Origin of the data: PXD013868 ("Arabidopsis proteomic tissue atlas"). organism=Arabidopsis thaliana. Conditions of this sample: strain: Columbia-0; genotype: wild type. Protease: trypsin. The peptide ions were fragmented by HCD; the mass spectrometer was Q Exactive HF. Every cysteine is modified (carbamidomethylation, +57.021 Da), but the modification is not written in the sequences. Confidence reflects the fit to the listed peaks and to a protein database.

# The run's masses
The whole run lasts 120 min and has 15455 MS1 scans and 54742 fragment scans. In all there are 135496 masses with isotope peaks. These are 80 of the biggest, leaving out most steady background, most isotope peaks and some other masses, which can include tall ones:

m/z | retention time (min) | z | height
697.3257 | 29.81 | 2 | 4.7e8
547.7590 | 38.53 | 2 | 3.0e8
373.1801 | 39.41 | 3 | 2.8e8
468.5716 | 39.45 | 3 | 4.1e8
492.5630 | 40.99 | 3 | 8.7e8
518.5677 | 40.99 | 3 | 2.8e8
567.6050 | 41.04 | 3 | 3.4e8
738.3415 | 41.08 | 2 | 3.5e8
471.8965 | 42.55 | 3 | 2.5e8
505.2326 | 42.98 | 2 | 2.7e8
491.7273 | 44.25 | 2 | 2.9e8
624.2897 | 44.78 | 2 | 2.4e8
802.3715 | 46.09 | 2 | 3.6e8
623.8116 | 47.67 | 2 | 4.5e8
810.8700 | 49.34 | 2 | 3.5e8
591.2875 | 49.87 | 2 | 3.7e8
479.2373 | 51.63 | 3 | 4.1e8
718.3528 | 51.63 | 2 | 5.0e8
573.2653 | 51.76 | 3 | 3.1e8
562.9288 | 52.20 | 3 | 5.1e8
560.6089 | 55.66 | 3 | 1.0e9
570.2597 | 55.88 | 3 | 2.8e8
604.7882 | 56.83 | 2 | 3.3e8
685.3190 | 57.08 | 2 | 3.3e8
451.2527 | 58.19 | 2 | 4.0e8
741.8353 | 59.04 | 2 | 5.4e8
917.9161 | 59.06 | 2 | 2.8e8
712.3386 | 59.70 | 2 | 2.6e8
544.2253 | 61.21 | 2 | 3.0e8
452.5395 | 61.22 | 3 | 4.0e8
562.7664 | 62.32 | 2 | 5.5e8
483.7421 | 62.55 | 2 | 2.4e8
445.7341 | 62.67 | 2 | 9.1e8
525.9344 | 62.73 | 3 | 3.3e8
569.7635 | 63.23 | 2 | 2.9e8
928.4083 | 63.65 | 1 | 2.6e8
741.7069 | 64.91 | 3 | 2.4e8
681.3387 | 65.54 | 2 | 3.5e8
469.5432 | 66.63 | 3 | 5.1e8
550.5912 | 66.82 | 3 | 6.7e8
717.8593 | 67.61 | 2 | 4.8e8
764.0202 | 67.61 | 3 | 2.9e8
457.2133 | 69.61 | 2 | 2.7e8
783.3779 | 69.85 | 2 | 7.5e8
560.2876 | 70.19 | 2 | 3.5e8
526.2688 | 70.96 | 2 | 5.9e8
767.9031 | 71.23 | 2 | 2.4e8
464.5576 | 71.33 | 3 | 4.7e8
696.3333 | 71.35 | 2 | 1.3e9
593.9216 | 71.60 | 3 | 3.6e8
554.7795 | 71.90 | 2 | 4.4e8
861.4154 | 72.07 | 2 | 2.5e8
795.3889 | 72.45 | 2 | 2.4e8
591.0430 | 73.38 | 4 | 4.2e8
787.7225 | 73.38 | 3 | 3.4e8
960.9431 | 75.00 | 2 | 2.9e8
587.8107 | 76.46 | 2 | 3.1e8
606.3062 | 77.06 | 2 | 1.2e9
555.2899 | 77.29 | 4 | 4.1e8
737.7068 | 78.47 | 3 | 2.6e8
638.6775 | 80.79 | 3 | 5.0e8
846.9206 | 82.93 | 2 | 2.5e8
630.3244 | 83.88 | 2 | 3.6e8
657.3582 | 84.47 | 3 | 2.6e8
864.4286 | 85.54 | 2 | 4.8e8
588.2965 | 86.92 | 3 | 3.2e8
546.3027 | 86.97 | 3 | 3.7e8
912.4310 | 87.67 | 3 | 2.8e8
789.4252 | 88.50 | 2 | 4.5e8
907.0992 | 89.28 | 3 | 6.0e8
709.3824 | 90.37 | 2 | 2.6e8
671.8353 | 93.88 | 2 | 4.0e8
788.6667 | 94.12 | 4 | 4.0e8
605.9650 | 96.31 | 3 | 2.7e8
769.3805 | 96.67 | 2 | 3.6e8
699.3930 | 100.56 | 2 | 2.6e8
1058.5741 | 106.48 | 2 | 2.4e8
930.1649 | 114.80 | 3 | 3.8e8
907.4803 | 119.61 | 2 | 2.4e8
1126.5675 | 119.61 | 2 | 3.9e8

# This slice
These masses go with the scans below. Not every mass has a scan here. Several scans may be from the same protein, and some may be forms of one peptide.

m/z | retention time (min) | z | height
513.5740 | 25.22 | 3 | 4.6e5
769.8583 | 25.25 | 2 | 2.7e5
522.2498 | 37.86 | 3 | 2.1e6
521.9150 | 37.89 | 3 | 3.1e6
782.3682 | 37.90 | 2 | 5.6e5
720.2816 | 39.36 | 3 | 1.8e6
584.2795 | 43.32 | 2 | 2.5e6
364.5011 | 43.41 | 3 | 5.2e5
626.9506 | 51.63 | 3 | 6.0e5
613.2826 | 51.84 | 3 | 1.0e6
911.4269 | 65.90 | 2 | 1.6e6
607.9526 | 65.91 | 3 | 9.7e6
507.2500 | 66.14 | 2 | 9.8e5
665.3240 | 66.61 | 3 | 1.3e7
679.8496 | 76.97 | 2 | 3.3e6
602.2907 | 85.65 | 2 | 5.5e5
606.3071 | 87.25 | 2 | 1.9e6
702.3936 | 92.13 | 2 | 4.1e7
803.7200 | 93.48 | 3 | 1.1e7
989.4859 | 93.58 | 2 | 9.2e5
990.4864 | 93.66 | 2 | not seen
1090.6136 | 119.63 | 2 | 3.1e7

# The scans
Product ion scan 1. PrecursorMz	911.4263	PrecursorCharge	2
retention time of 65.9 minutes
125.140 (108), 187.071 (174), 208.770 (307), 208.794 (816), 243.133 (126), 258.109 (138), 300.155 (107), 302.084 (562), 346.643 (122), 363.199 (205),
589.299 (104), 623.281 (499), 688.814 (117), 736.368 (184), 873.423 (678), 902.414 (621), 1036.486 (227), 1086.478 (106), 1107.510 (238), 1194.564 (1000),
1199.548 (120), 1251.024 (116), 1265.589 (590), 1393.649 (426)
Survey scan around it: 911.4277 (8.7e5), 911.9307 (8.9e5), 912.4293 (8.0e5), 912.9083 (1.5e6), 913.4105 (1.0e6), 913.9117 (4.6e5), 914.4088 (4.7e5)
Peak labels: 363.199 -> y3; 623.281 -> y5; 736.368 -> y6; 873.423 -> y7; 1036.486 -> y8; 1107.510 -> y9; 1194.564 -> y10; 1265.589 -> y11; 1393.649 -> y12; 187.071 -> b2; 300.155 -> b3; 1086.478 -> b10; 688.814 -> y12-NH3²⁺; 902.414 -> parent-H2O²⁺; 243.133 -> internal LE; 258.109 -> internal EQ
Sequences that fit:
#1 EGLEQASAYHIMESTR [99%]
From: 2-oxoadipate dioxygenase/decarboxylase (AT9943_LOCUS2270, A0A7G2DTF4)

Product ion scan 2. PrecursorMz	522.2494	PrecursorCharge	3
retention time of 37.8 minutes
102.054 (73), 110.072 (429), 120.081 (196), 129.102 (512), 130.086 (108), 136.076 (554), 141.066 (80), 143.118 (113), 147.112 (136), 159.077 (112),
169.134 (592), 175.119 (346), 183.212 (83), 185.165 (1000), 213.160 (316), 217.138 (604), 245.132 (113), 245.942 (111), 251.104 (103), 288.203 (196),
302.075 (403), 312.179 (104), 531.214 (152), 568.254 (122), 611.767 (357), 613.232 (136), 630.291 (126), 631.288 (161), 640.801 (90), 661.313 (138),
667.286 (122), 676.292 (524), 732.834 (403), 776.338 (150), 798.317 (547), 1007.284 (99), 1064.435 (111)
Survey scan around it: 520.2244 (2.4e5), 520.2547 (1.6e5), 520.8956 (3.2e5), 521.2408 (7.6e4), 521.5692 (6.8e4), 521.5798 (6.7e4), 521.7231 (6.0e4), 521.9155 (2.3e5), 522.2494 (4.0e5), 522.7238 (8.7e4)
Peak labels: 175.119 -> y1; 288.203 -> y2; 661.313 -> y5; 776.338 -> y6; 568.254 -> y9²⁺; 611.767 -> y10²⁺; 676.292 -> y11²⁺; 732.834 -> y12²⁺; 213.160 -> b2; 667.286 -> y11-H2O²⁺; 185.165 -> a2; 102.054 -> imm. E
Sequences that fit:
#1 VLESACKDDEELR isolated at M+1 [99%]
From: At5g08400/F8L15_130 (At5g08400, Q8VZD1)

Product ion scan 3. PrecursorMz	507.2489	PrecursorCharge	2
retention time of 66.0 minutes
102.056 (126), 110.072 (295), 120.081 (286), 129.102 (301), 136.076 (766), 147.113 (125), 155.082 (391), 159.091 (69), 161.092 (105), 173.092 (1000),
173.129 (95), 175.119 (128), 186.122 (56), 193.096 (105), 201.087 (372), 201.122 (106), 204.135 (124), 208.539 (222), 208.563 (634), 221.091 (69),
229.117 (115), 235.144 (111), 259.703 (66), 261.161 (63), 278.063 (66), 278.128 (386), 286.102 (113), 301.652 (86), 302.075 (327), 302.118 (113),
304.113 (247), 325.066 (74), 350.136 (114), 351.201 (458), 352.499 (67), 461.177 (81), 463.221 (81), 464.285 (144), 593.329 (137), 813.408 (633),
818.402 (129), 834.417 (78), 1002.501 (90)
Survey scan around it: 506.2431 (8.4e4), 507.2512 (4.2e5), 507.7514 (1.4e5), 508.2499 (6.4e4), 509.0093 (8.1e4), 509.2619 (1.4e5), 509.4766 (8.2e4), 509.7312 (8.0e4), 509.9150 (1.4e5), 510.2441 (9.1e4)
Peak labels: 147.113 -> y1; 204.135 -> y2; 351.201 -> y3; 464.285 -> y4; 593.329 -> y5; 813.408 -> y7; 201.087 -> b2; 129.102 -> y1-H2O; 186.122 -> y2-H2O; 463.221 -> y8-NH3²⁺; 173.092 -> a2; 193.096 -> internal GY-CO; 221.091 -> internal GY; 261.161 -> internal LF; 350.136 -> internal EGY; 102.056 -> imm. E; 120.081 -> imm. F; 136.076 -> imm. Y
Sequences that fit:
#1 AEGYELFGK [99%]
From: Putative pentatricopeptide repeat-containing protein At1g74580 (At1g74580, Q9CA58)

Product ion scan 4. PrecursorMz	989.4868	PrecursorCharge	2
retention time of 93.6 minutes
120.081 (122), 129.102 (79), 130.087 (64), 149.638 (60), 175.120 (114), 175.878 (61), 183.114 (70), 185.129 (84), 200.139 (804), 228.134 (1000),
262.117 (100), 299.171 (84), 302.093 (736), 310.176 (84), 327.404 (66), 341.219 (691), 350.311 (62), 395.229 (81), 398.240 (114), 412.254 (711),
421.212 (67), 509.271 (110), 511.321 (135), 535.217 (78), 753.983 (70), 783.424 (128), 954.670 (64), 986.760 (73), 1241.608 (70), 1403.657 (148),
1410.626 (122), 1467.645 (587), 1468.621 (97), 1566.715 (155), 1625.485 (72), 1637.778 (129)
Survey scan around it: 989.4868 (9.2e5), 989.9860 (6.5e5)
Peak labels: 310.176 -> y2; 509.271 -> y4; 1410.626 -> y11; 1467.645 -> y12; 1566.715 -> y13; 228.134 -> b2; 341.219 -> b3; 412.254 -> b4; 511.321 -> b5; 129.102 -> y1-H2O; 130.087 -> y1-NH3; 421.212 -> y3-NH3; 395.229 -> b4-NH3; 200.139 -> a2; 185.129 -> internal IA; 120.081 -> imm. F
Sequences that fit:
#1 NIIAVGFDM(+15.99)DYTLAQYK [90%]
From: Cytosolic IMP-GMP specific 5-nucleotidase, putative (At1g75210, Q8RWN4)

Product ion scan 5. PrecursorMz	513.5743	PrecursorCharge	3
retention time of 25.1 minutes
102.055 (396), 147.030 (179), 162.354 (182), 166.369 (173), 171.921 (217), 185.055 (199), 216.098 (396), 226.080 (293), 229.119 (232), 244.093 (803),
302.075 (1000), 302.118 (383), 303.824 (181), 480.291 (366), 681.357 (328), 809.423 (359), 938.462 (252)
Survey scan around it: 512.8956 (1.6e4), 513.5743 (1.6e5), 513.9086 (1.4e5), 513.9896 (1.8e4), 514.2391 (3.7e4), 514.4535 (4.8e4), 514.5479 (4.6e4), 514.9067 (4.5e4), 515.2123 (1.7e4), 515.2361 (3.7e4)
Peak labels: 480.291 -> y4; 681.357 -> y6; 809.423 -> y8; 938.462 -> y9; 244.093 -> b2; 226.080 -> b2-H2O; 216.098 -> a2; 229.119 -> internal EV; 102.055 -> imm. E
Sequences that fit:
#1 NEVEEEGASNPHVK [90%]
From: Kinesin-like protein KIN-12F (KIN12F, F4JDI6)

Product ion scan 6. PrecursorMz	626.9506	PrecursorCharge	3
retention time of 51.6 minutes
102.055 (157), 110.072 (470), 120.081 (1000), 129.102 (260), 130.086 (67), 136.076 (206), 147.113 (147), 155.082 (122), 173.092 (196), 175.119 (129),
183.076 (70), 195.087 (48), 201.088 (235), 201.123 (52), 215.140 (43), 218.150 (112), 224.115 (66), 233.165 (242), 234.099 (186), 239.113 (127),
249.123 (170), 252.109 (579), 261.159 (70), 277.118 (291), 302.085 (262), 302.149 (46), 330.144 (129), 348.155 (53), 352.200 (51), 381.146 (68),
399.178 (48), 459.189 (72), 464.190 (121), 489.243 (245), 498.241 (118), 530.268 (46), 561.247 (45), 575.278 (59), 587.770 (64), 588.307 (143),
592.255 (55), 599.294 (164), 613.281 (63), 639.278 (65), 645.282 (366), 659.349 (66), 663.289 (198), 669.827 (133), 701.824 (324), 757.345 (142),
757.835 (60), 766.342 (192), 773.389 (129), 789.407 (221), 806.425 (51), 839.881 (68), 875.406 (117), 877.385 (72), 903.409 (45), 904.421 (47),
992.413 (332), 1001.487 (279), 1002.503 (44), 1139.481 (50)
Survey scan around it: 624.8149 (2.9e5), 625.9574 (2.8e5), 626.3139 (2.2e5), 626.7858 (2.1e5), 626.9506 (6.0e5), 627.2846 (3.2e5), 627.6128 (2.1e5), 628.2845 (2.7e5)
Peak labels: 175.119 -> y1; 639.278 -> y5; 875.406 -> y7; 587.770 -> y10²⁺; 645.282 -> y11²⁺; 701.824 -> y12²⁺; 766.342 -> y13²⁺; 839.881 -> y14²⁺; 201.088 -> b2; 348.155 -> b3; 575.278 -> y5-CH4SO; 613.281 -> y11-CH4SO²⁺; 669.827 -> y12-CH4SO²⁺; 757.345 -> y13-H2O²⁺; 757.835 -> y13-NH3²⁺; 183.076 -> b2-H2O; 330.144 -> b3-H2O; 459.189 -> b4-H2O; 102.055 -> a1; 173.092 -> a2; 110.072 -> imm. H; 120.081 -> imm. F
Sequences that fit:
#1 EAFELDNANHVM(+15.99)ESTR [99%]
From: 2-oxoadipate dioxygenase/decarboxylase (AT9943_LOCUS2270, A0A7G2DTF4)

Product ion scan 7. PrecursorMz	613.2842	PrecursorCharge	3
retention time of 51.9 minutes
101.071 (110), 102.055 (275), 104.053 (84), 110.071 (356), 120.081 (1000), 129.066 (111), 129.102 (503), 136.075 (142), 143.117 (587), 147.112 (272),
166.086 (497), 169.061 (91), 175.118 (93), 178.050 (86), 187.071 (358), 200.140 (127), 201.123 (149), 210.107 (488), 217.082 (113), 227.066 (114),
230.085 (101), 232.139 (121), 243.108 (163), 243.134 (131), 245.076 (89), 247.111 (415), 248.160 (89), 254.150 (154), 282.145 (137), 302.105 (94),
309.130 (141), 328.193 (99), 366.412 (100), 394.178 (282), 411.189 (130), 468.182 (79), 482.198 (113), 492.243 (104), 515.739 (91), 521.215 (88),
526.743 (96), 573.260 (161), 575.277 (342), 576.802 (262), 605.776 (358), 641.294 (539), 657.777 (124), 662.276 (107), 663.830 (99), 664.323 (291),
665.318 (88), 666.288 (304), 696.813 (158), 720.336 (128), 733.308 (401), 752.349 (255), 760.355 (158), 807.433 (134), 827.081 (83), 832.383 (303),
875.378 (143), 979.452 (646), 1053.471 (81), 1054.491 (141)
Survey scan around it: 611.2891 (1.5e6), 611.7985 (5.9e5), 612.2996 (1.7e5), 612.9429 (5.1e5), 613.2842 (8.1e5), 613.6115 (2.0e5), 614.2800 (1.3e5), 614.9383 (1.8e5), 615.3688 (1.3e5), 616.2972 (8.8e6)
Peak labels: 175.118 -> y1; 492.243 -> y4; 752.349 -> y6; 526.743 -> y8²⁺; 605.776 -> y10²⁺; 641.294 -> y11²⁺; 187.071 -> b2; 575.277 -> y5-CH4SO; 696.813 -> y12-NH3²⁺; 169.061 -> b2-H2O; 282.145 -> b3-H2O; 411.189 -> b4-H2O; 102.055 -> a1; 101.071 -> imm. Q; 104.053 -> imm. M; 110.071 -> imm. H; 136.075 -> imm. Y
Sequences that fit:
#1 EGLEQASAYHIM(+15.99)ESTR [90%]
From: 2-oxoadipate dioxygenase/decarboxylase (AT9943_LOCUS2270, A0A7G2DTF4)

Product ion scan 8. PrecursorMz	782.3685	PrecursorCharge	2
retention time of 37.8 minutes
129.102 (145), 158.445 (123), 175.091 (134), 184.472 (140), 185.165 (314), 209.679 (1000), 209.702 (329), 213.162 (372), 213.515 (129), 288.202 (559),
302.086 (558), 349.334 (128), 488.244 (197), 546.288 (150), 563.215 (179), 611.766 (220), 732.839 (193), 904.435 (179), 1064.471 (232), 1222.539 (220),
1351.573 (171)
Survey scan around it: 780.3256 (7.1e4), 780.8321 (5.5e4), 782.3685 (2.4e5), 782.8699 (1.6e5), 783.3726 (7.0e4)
Peak labels: 288.202 -> y2; 546.288 -> y4; 904.435 -> y7; 1064.471 -> y8; 1222.539 -> y10; 611.766 -> y10²⁺; 1351.573 -> y11; 732.839 -> y12²⁺; 213.162 -> b2; 185.165 -> a2
Sequences that fit:
#1 VLESACKDDEELR [99%]
From: At5g08400/F8L15_130 (At5g08400, Q8VZD1)

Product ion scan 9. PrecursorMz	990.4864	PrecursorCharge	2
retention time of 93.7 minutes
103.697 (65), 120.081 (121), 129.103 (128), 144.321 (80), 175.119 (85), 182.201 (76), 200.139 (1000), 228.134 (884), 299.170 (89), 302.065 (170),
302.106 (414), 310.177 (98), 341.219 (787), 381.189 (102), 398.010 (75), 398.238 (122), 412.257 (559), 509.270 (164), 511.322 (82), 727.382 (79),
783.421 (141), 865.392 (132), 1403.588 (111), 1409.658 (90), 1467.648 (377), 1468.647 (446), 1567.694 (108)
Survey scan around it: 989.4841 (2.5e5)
Peak labels: 310.177 -> y2; 509.270 -> y4; 1467.648 -> y12; 228.134 -> b2; 341.219 -> b3; 412.257 -> b4; 511.322 -> b5; 129.103 -> y1-H2O; 200.139 -> a2; 120.081 -> imm. F; 1468.647 -> y12 isotope
Sequences that fit:
#1 NIIAVGFDM(+15.99)DYTLAQYK isolated at M+2 [90%]
From: Cytosolic IMP-GMP specific 5-nucleotidase, putative (At1g75210, Q8RWN4)

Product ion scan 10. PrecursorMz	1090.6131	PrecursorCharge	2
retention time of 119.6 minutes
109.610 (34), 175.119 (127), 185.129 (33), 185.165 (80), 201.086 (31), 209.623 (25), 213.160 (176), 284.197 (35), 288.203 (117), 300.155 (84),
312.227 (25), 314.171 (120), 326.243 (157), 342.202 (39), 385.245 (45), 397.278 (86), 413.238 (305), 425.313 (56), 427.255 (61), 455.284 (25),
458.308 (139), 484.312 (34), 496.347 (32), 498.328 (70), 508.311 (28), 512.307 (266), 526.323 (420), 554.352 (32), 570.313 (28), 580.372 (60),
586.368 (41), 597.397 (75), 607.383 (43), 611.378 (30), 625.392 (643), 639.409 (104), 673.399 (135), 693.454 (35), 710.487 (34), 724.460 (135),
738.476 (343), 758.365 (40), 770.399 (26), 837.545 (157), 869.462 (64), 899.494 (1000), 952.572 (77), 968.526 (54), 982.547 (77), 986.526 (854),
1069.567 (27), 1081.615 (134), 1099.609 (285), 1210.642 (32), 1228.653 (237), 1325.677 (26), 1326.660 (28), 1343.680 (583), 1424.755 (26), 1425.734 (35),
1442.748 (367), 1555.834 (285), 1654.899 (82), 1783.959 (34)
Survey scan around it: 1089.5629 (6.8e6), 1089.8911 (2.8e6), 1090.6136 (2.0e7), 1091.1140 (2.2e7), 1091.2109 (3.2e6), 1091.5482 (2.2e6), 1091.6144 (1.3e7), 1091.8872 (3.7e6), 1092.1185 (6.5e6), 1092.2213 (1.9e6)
Peak labels: 175.119 -> y1; 288.203 -> y2; 458.308 -> y4; 586.368 -> y5; 673.399 -> y6; 899.494 -> y8; 986.526 -> y9; 1099.609 -> y10; 1228.653 -> y11; 1343.680 -> y12; 1442.748 -> y13; 1555.834 -> y14; 1654.899 -> y15; 1783.959 -> y16; 213.160 -> b2; 326.243 -> b3; 397.278 -> b4; 526.323 -> b5; 625.392 -> b6; 738.476 -> b7; 837.545 -> b8; 952.572 -> b9; 1081.615 -> b10; 1210.642 -> y11-H2O; 1325.677 -> y12-H2O; 1326.660 -> y12-NH3; 1425.734 -> y13-NH3; 508.311 -> b5-H2O; 607.383 -> b6-H2O; 185.165 -> a2; 498.328 -> a5; 597.397 -> a6; 185.129 -> internal IA; 201.086 -> internal AE; 284.197 -> internal VIA; 300.155 -> internal AEV; 312.227 -> internal VLV; 314.171 -> internal IAE; 342.202 -> internal EVL; 413.238 -> internal VIAE; 427.255 -> internal VLVD
Sequences that fit:
#1 LVIAEVLVDELSPESQGIIR [99%]
From: 2-oxoadipate dioxygenase/decarboxylase (AT9943_LOCUS2270, A0A7G2DTF4)

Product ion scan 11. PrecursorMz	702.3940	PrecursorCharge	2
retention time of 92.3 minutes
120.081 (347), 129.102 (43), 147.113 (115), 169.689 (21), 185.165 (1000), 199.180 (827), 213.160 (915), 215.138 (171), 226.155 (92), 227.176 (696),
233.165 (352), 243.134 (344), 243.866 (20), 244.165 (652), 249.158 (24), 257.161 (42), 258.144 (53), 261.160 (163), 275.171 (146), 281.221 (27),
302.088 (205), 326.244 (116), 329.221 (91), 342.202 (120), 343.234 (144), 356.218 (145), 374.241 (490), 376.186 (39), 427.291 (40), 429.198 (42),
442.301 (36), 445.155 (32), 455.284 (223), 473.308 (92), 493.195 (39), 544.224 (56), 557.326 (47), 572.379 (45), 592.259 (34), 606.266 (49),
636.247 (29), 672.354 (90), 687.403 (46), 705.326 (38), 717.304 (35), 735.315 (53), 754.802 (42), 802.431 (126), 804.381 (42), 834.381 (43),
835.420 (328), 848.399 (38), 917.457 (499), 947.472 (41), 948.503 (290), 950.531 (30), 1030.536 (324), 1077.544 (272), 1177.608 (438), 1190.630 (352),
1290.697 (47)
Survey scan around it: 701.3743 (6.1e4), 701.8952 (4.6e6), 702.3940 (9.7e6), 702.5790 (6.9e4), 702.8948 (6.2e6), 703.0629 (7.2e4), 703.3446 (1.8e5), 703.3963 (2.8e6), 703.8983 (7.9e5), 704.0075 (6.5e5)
Peak labels: 147.113 -> y1; 275.171 -> y2; 473.308 -> y4; 572.379 -> y5; 687.403 -> y6; 802.431 -> y7; 917.457 -> y8; 1177.608 -> y10; 1290.697 -> y11; 227.176 -> b2; 374.241 -> b3; 1030.536 -> b9; 129.102 -> y1-H2O; 257.161 -> y2-H2O; 258.144 -> y2-NH3; 199.180 -> a2; 376.186 -> internal FLD; 429.198 -> internal DDVV; 445.155 -> internal DDDV; 120.081 -> imm. F
Sequences that fit:
#1 ILFLDDDVVVQK [98%]
From: Galacturonosyltransferase 8 (GAUT8, Q9LSG3) (or a close relative)

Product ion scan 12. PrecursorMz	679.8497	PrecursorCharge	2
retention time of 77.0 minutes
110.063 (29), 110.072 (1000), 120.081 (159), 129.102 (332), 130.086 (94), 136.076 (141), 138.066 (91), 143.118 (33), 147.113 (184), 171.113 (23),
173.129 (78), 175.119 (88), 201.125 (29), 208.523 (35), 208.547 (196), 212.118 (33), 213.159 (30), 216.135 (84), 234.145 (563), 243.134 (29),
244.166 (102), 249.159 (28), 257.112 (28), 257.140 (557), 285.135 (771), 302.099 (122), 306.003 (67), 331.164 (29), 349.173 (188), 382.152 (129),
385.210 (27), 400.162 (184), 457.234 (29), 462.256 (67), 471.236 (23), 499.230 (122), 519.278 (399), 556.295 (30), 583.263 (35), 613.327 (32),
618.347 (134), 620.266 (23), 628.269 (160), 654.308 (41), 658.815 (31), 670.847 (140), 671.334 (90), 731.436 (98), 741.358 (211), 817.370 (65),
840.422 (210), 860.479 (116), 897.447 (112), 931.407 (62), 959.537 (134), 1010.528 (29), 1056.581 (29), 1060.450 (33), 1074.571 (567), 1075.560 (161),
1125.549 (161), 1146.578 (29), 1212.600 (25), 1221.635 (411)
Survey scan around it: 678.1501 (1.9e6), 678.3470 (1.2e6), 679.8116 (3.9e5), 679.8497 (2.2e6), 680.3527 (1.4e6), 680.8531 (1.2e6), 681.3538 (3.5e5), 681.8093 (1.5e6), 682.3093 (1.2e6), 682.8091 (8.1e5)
Peak labels: 147.113 -> y1; 234.145 -> y2; 349.173 -> y3; 462.256 -> y4; 519.278 -> y5; 618.347 -> y6; 731.436 -> y7; 860.479 -> y8; 959.537 -> y9; 1074.571 -> y10; 1221.635 -> y11; 285.135 -> b2; 400.162 -> b3; 499.230 -> b4; 628.269 -> b5; 741.358 -> b6; 840.422 -> b7; 897.447 -> b8; 1010.528 -> b9; 1125.549 -> b10; 1212.600 -> b11; 129.102 -> y1-H2O; 130.086 -> y1-NH3; 216.135 -> y2-H2O; 331.164 -> y3-H2O; 382.152 -> b3-H2O; 257.140 -> a2; 471.236 -> a4; 670.847 -> parent-H2O²⁺; 671.334 -> parent-NH3²⁺; 143.118 -> internal GL-CO; 171.113 -> internal GL; 213.159 -> internal LV; 243.134 -> internal EL; 385.210 -> internal VGLD; 110.072 -> imm. H; 120.081 -> imm. F
Sequences that fit:
#1 HFDVELVGLDSK [99%]
From: Probable glycosyltransferase STELLO1 (STL1, O22943)

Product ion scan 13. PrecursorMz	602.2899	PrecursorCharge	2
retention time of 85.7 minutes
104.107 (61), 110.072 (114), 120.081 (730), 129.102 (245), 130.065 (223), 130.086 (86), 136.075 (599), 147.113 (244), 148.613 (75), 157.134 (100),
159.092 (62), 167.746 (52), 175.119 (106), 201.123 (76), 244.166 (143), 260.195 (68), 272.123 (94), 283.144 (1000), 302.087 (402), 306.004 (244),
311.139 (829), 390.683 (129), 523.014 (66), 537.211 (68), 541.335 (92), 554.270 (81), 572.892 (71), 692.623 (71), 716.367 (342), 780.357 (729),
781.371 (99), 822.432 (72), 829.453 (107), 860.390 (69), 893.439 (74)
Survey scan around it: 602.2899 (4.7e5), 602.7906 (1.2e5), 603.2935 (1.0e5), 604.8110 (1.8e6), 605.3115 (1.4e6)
Peak labels: 147.113 -> y1; 244.166 -> y2; 554.270 -> y4; 780.357 -> y6; 390.683 -> y6²⁺; 893.439 -> y7; 311.139 -> b2; 129.102 -> y1-H2O; 130.086 -> y1-NH3; 283.144 -> a2; 120.081 -> imm. F; 136.075 -> imm. Y
Sequences that fit:
#1 FYLPEM(+15.99)YPK [80%]
From: Galacturonosyltransferase 8 (GAUT8, Q9LSG3) (or a close relative), if the peptide is right

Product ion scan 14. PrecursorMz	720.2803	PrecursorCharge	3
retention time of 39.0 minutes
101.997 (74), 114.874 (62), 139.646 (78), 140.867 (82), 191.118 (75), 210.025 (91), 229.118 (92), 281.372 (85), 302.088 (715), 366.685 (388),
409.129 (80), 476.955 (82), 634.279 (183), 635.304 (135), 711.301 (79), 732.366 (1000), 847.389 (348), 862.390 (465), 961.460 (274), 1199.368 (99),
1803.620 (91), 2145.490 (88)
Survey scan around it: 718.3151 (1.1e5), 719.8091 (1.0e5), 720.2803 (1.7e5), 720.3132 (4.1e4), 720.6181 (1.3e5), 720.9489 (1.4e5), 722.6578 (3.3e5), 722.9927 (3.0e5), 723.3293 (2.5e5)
Peak labels: -
Sequences that fit: no peptide assigned

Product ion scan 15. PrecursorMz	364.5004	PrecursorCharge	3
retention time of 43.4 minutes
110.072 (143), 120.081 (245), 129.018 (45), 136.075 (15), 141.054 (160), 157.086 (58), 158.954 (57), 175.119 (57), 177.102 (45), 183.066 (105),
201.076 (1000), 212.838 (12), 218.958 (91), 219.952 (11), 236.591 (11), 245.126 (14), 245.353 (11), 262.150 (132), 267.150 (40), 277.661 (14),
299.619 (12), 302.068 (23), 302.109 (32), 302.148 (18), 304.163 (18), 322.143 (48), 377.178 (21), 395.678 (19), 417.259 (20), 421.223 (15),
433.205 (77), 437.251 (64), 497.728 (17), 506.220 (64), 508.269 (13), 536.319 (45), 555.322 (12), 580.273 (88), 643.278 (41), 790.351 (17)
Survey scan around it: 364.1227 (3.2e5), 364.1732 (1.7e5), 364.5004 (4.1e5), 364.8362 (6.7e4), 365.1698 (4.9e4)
Peak labels: 175.119 -> y1; 262.150 -> y2; 377.178 -> y3; 506.220 -> y4; 643.278 -> y5; 322.143 -> y5²⁺; 790.351 -> y6; 395.678 -> y6²⁺; 302.148 -> b3; 245.126 -> y2-NH3; 110.072 -> imm. H; 120.081 -> imm. F
Sequences that fit:
#1 PGFFHEDSR [99%]
From: Cytosolic IMP-GMP specific 5-nucleotidase, putative (At1g75210, Q8RWN4)

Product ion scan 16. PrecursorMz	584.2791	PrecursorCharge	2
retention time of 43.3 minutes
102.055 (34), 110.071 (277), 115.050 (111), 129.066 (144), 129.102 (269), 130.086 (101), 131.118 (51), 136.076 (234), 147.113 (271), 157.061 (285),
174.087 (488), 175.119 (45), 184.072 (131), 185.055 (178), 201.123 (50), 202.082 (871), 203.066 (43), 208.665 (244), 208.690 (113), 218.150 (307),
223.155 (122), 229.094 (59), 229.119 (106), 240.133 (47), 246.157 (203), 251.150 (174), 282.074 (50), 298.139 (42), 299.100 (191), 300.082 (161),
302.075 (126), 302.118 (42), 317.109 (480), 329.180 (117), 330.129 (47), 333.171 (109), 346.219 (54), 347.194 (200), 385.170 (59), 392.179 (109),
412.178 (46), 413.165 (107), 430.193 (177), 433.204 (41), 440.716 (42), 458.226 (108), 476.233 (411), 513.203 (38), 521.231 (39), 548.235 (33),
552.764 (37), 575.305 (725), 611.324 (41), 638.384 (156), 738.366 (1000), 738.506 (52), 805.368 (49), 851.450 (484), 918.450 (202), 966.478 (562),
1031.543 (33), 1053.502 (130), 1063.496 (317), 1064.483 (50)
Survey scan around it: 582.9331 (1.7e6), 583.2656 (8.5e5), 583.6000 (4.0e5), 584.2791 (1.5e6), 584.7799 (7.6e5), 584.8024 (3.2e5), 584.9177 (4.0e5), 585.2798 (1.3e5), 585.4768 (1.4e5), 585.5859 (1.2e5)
Peak labels: 147.113 -> y1; 218.150 -> y2; 347.194 -> y3; 476.233 -> y4; 575.305 -> y5; 738.366 -> y6; 851.450 -> y7; 966.478 -> y8; 1053.502 -> y9; 202.082 -> b2; 317.109 -> b3; 430.193 -> b4; 129.102 -> y1-H2O; 130.086 -> y1-NH3; 201.123 -> y2-NH3; 329.180 -> y3-H2O; 458.226 -> y4-H2O; 184.072 -> b2-H2O; 185.055 -> b2-NH3; 299.100 -> b3-H2O; 300.082 -> b3-NH3; 413.165 -> b4-NH3; 174.087 -> a2; 203.066 -> internal SD; 229.119 -> internal DL; 330.129 -> internal EEA; 392.179 -> internal DLY; 102.055 -> imm. E; 136.076 -> imm. Y
Sequences that fit:
#1 NSDLYVEEAK [99%]
From: Probable glycosyltransferase STELLO1 (STL1, O22943)
Looks chimeric with: HLLGVTDEER, 2+, precursor 584.80. Ions: 175.119 -> y1; 251.150 -> b2; 433.204 -> y3; 805.368 -> y7; 918.450 -> y8; 1031.543 -> y9

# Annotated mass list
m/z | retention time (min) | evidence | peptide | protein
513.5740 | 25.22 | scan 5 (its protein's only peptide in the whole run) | NEVEEEGASNPHVK | KIN12F (rests on one peptide)
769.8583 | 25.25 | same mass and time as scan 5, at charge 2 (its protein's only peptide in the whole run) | NEVEEEGASNPHVK | KIN12F (rests on one peptide)
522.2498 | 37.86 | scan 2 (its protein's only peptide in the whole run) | VLESACKDDEELR isolated at M+1 | At5g08400/F8L15_130 (Q8VZD1) (rests on one peptide)
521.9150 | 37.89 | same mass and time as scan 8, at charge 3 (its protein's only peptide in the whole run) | VLESACKDDEELR | At5g08400/F8L15_130 (Q8VZD1) (rests on one peptide)
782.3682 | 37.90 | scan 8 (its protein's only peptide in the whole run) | VLESACKDDEELR | At5g08400/F8L15_130 (Q8VZD1) (rests on one peptide)
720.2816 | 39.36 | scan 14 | no label | -
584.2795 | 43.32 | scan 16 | NSDLYVEEAK | STL1
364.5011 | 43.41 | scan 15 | PGFFHEDSR | Cytosolic IMP-GMP specific 5-nucleotidase, putative (Q8RWN4)
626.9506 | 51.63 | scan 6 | EAFELDNANHVM(+15.99)ESTR | 2-oxoadipate dioxygenase/decarboxylase (A0A7G2DTF4)
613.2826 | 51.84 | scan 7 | EGLEQASAYHIM(+15.99)ESTR | 2-oxoadipate dioxygenase/decarboxylase (A0A7G2DTF4)
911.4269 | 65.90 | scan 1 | EGLEQASAYHIMESTR | 2-oxoadipate dioxygenase/decarboxylase (A0A7G2DTF4)
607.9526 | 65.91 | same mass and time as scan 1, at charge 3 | EGLEQASAYHIMESTR | 2-oxoadipate dioxygenase/decarboxylase (A0A7G2DTF4)
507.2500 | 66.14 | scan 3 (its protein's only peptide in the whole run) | AEGYELFGK | At1g74580 (rests on one peptide)
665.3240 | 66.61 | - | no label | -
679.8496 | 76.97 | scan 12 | HFDVELVGLDSK | STL1
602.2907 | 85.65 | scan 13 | FYLPEM(+15.99)YPK (uncertain) | GAUT8 (or a close relative), if the peptide is right
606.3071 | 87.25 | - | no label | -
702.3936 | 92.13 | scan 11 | ILFLDDDVVVQK | GAUT8 (or a close relative)
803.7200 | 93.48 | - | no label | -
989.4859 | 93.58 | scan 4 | NIIAVGFDM(+15.99)DYTLAQYK | Cytosolic IMP-GMP specific 5-nucleotidase, putative (Q8RWN4)
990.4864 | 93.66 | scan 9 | NIIAVGFDM(+15.99)DYTLAQYK isolated at M+2 | Cytosolic IMP-GMP specific 5-nucleotidase, putative (Q8RWN4)
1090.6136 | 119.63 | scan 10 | LVIAEVLVDELSPESQGIIR | 2-oxoadipate dioxygenase/decarboxylase (A0A7G2DTF4)

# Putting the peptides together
- Scans 1, 6, 7 and 10: 3 peptides of 2-oxoadipate dioxygenase/decarboxylase (AT9943_LOCUS2270, A0A7G2DTF4). These scans cover residues 290-305, 434-453 and 602-617 of its 622 residues.
- Scans 4, 9 and 15: 2 peptides of Cytosolic IMP-GMP specific 5-nucleotidase, putative (At1g75210, Q8RWN4). These scans cover residues 159-175 and 401-409 of its 642 residues.
- Scans 12 and 16: 2 peptides of Probable glycosyltransferase STELLO1 (STL1, O22943). These scans cover residues 218-229 and 556-565 of its 771 residues.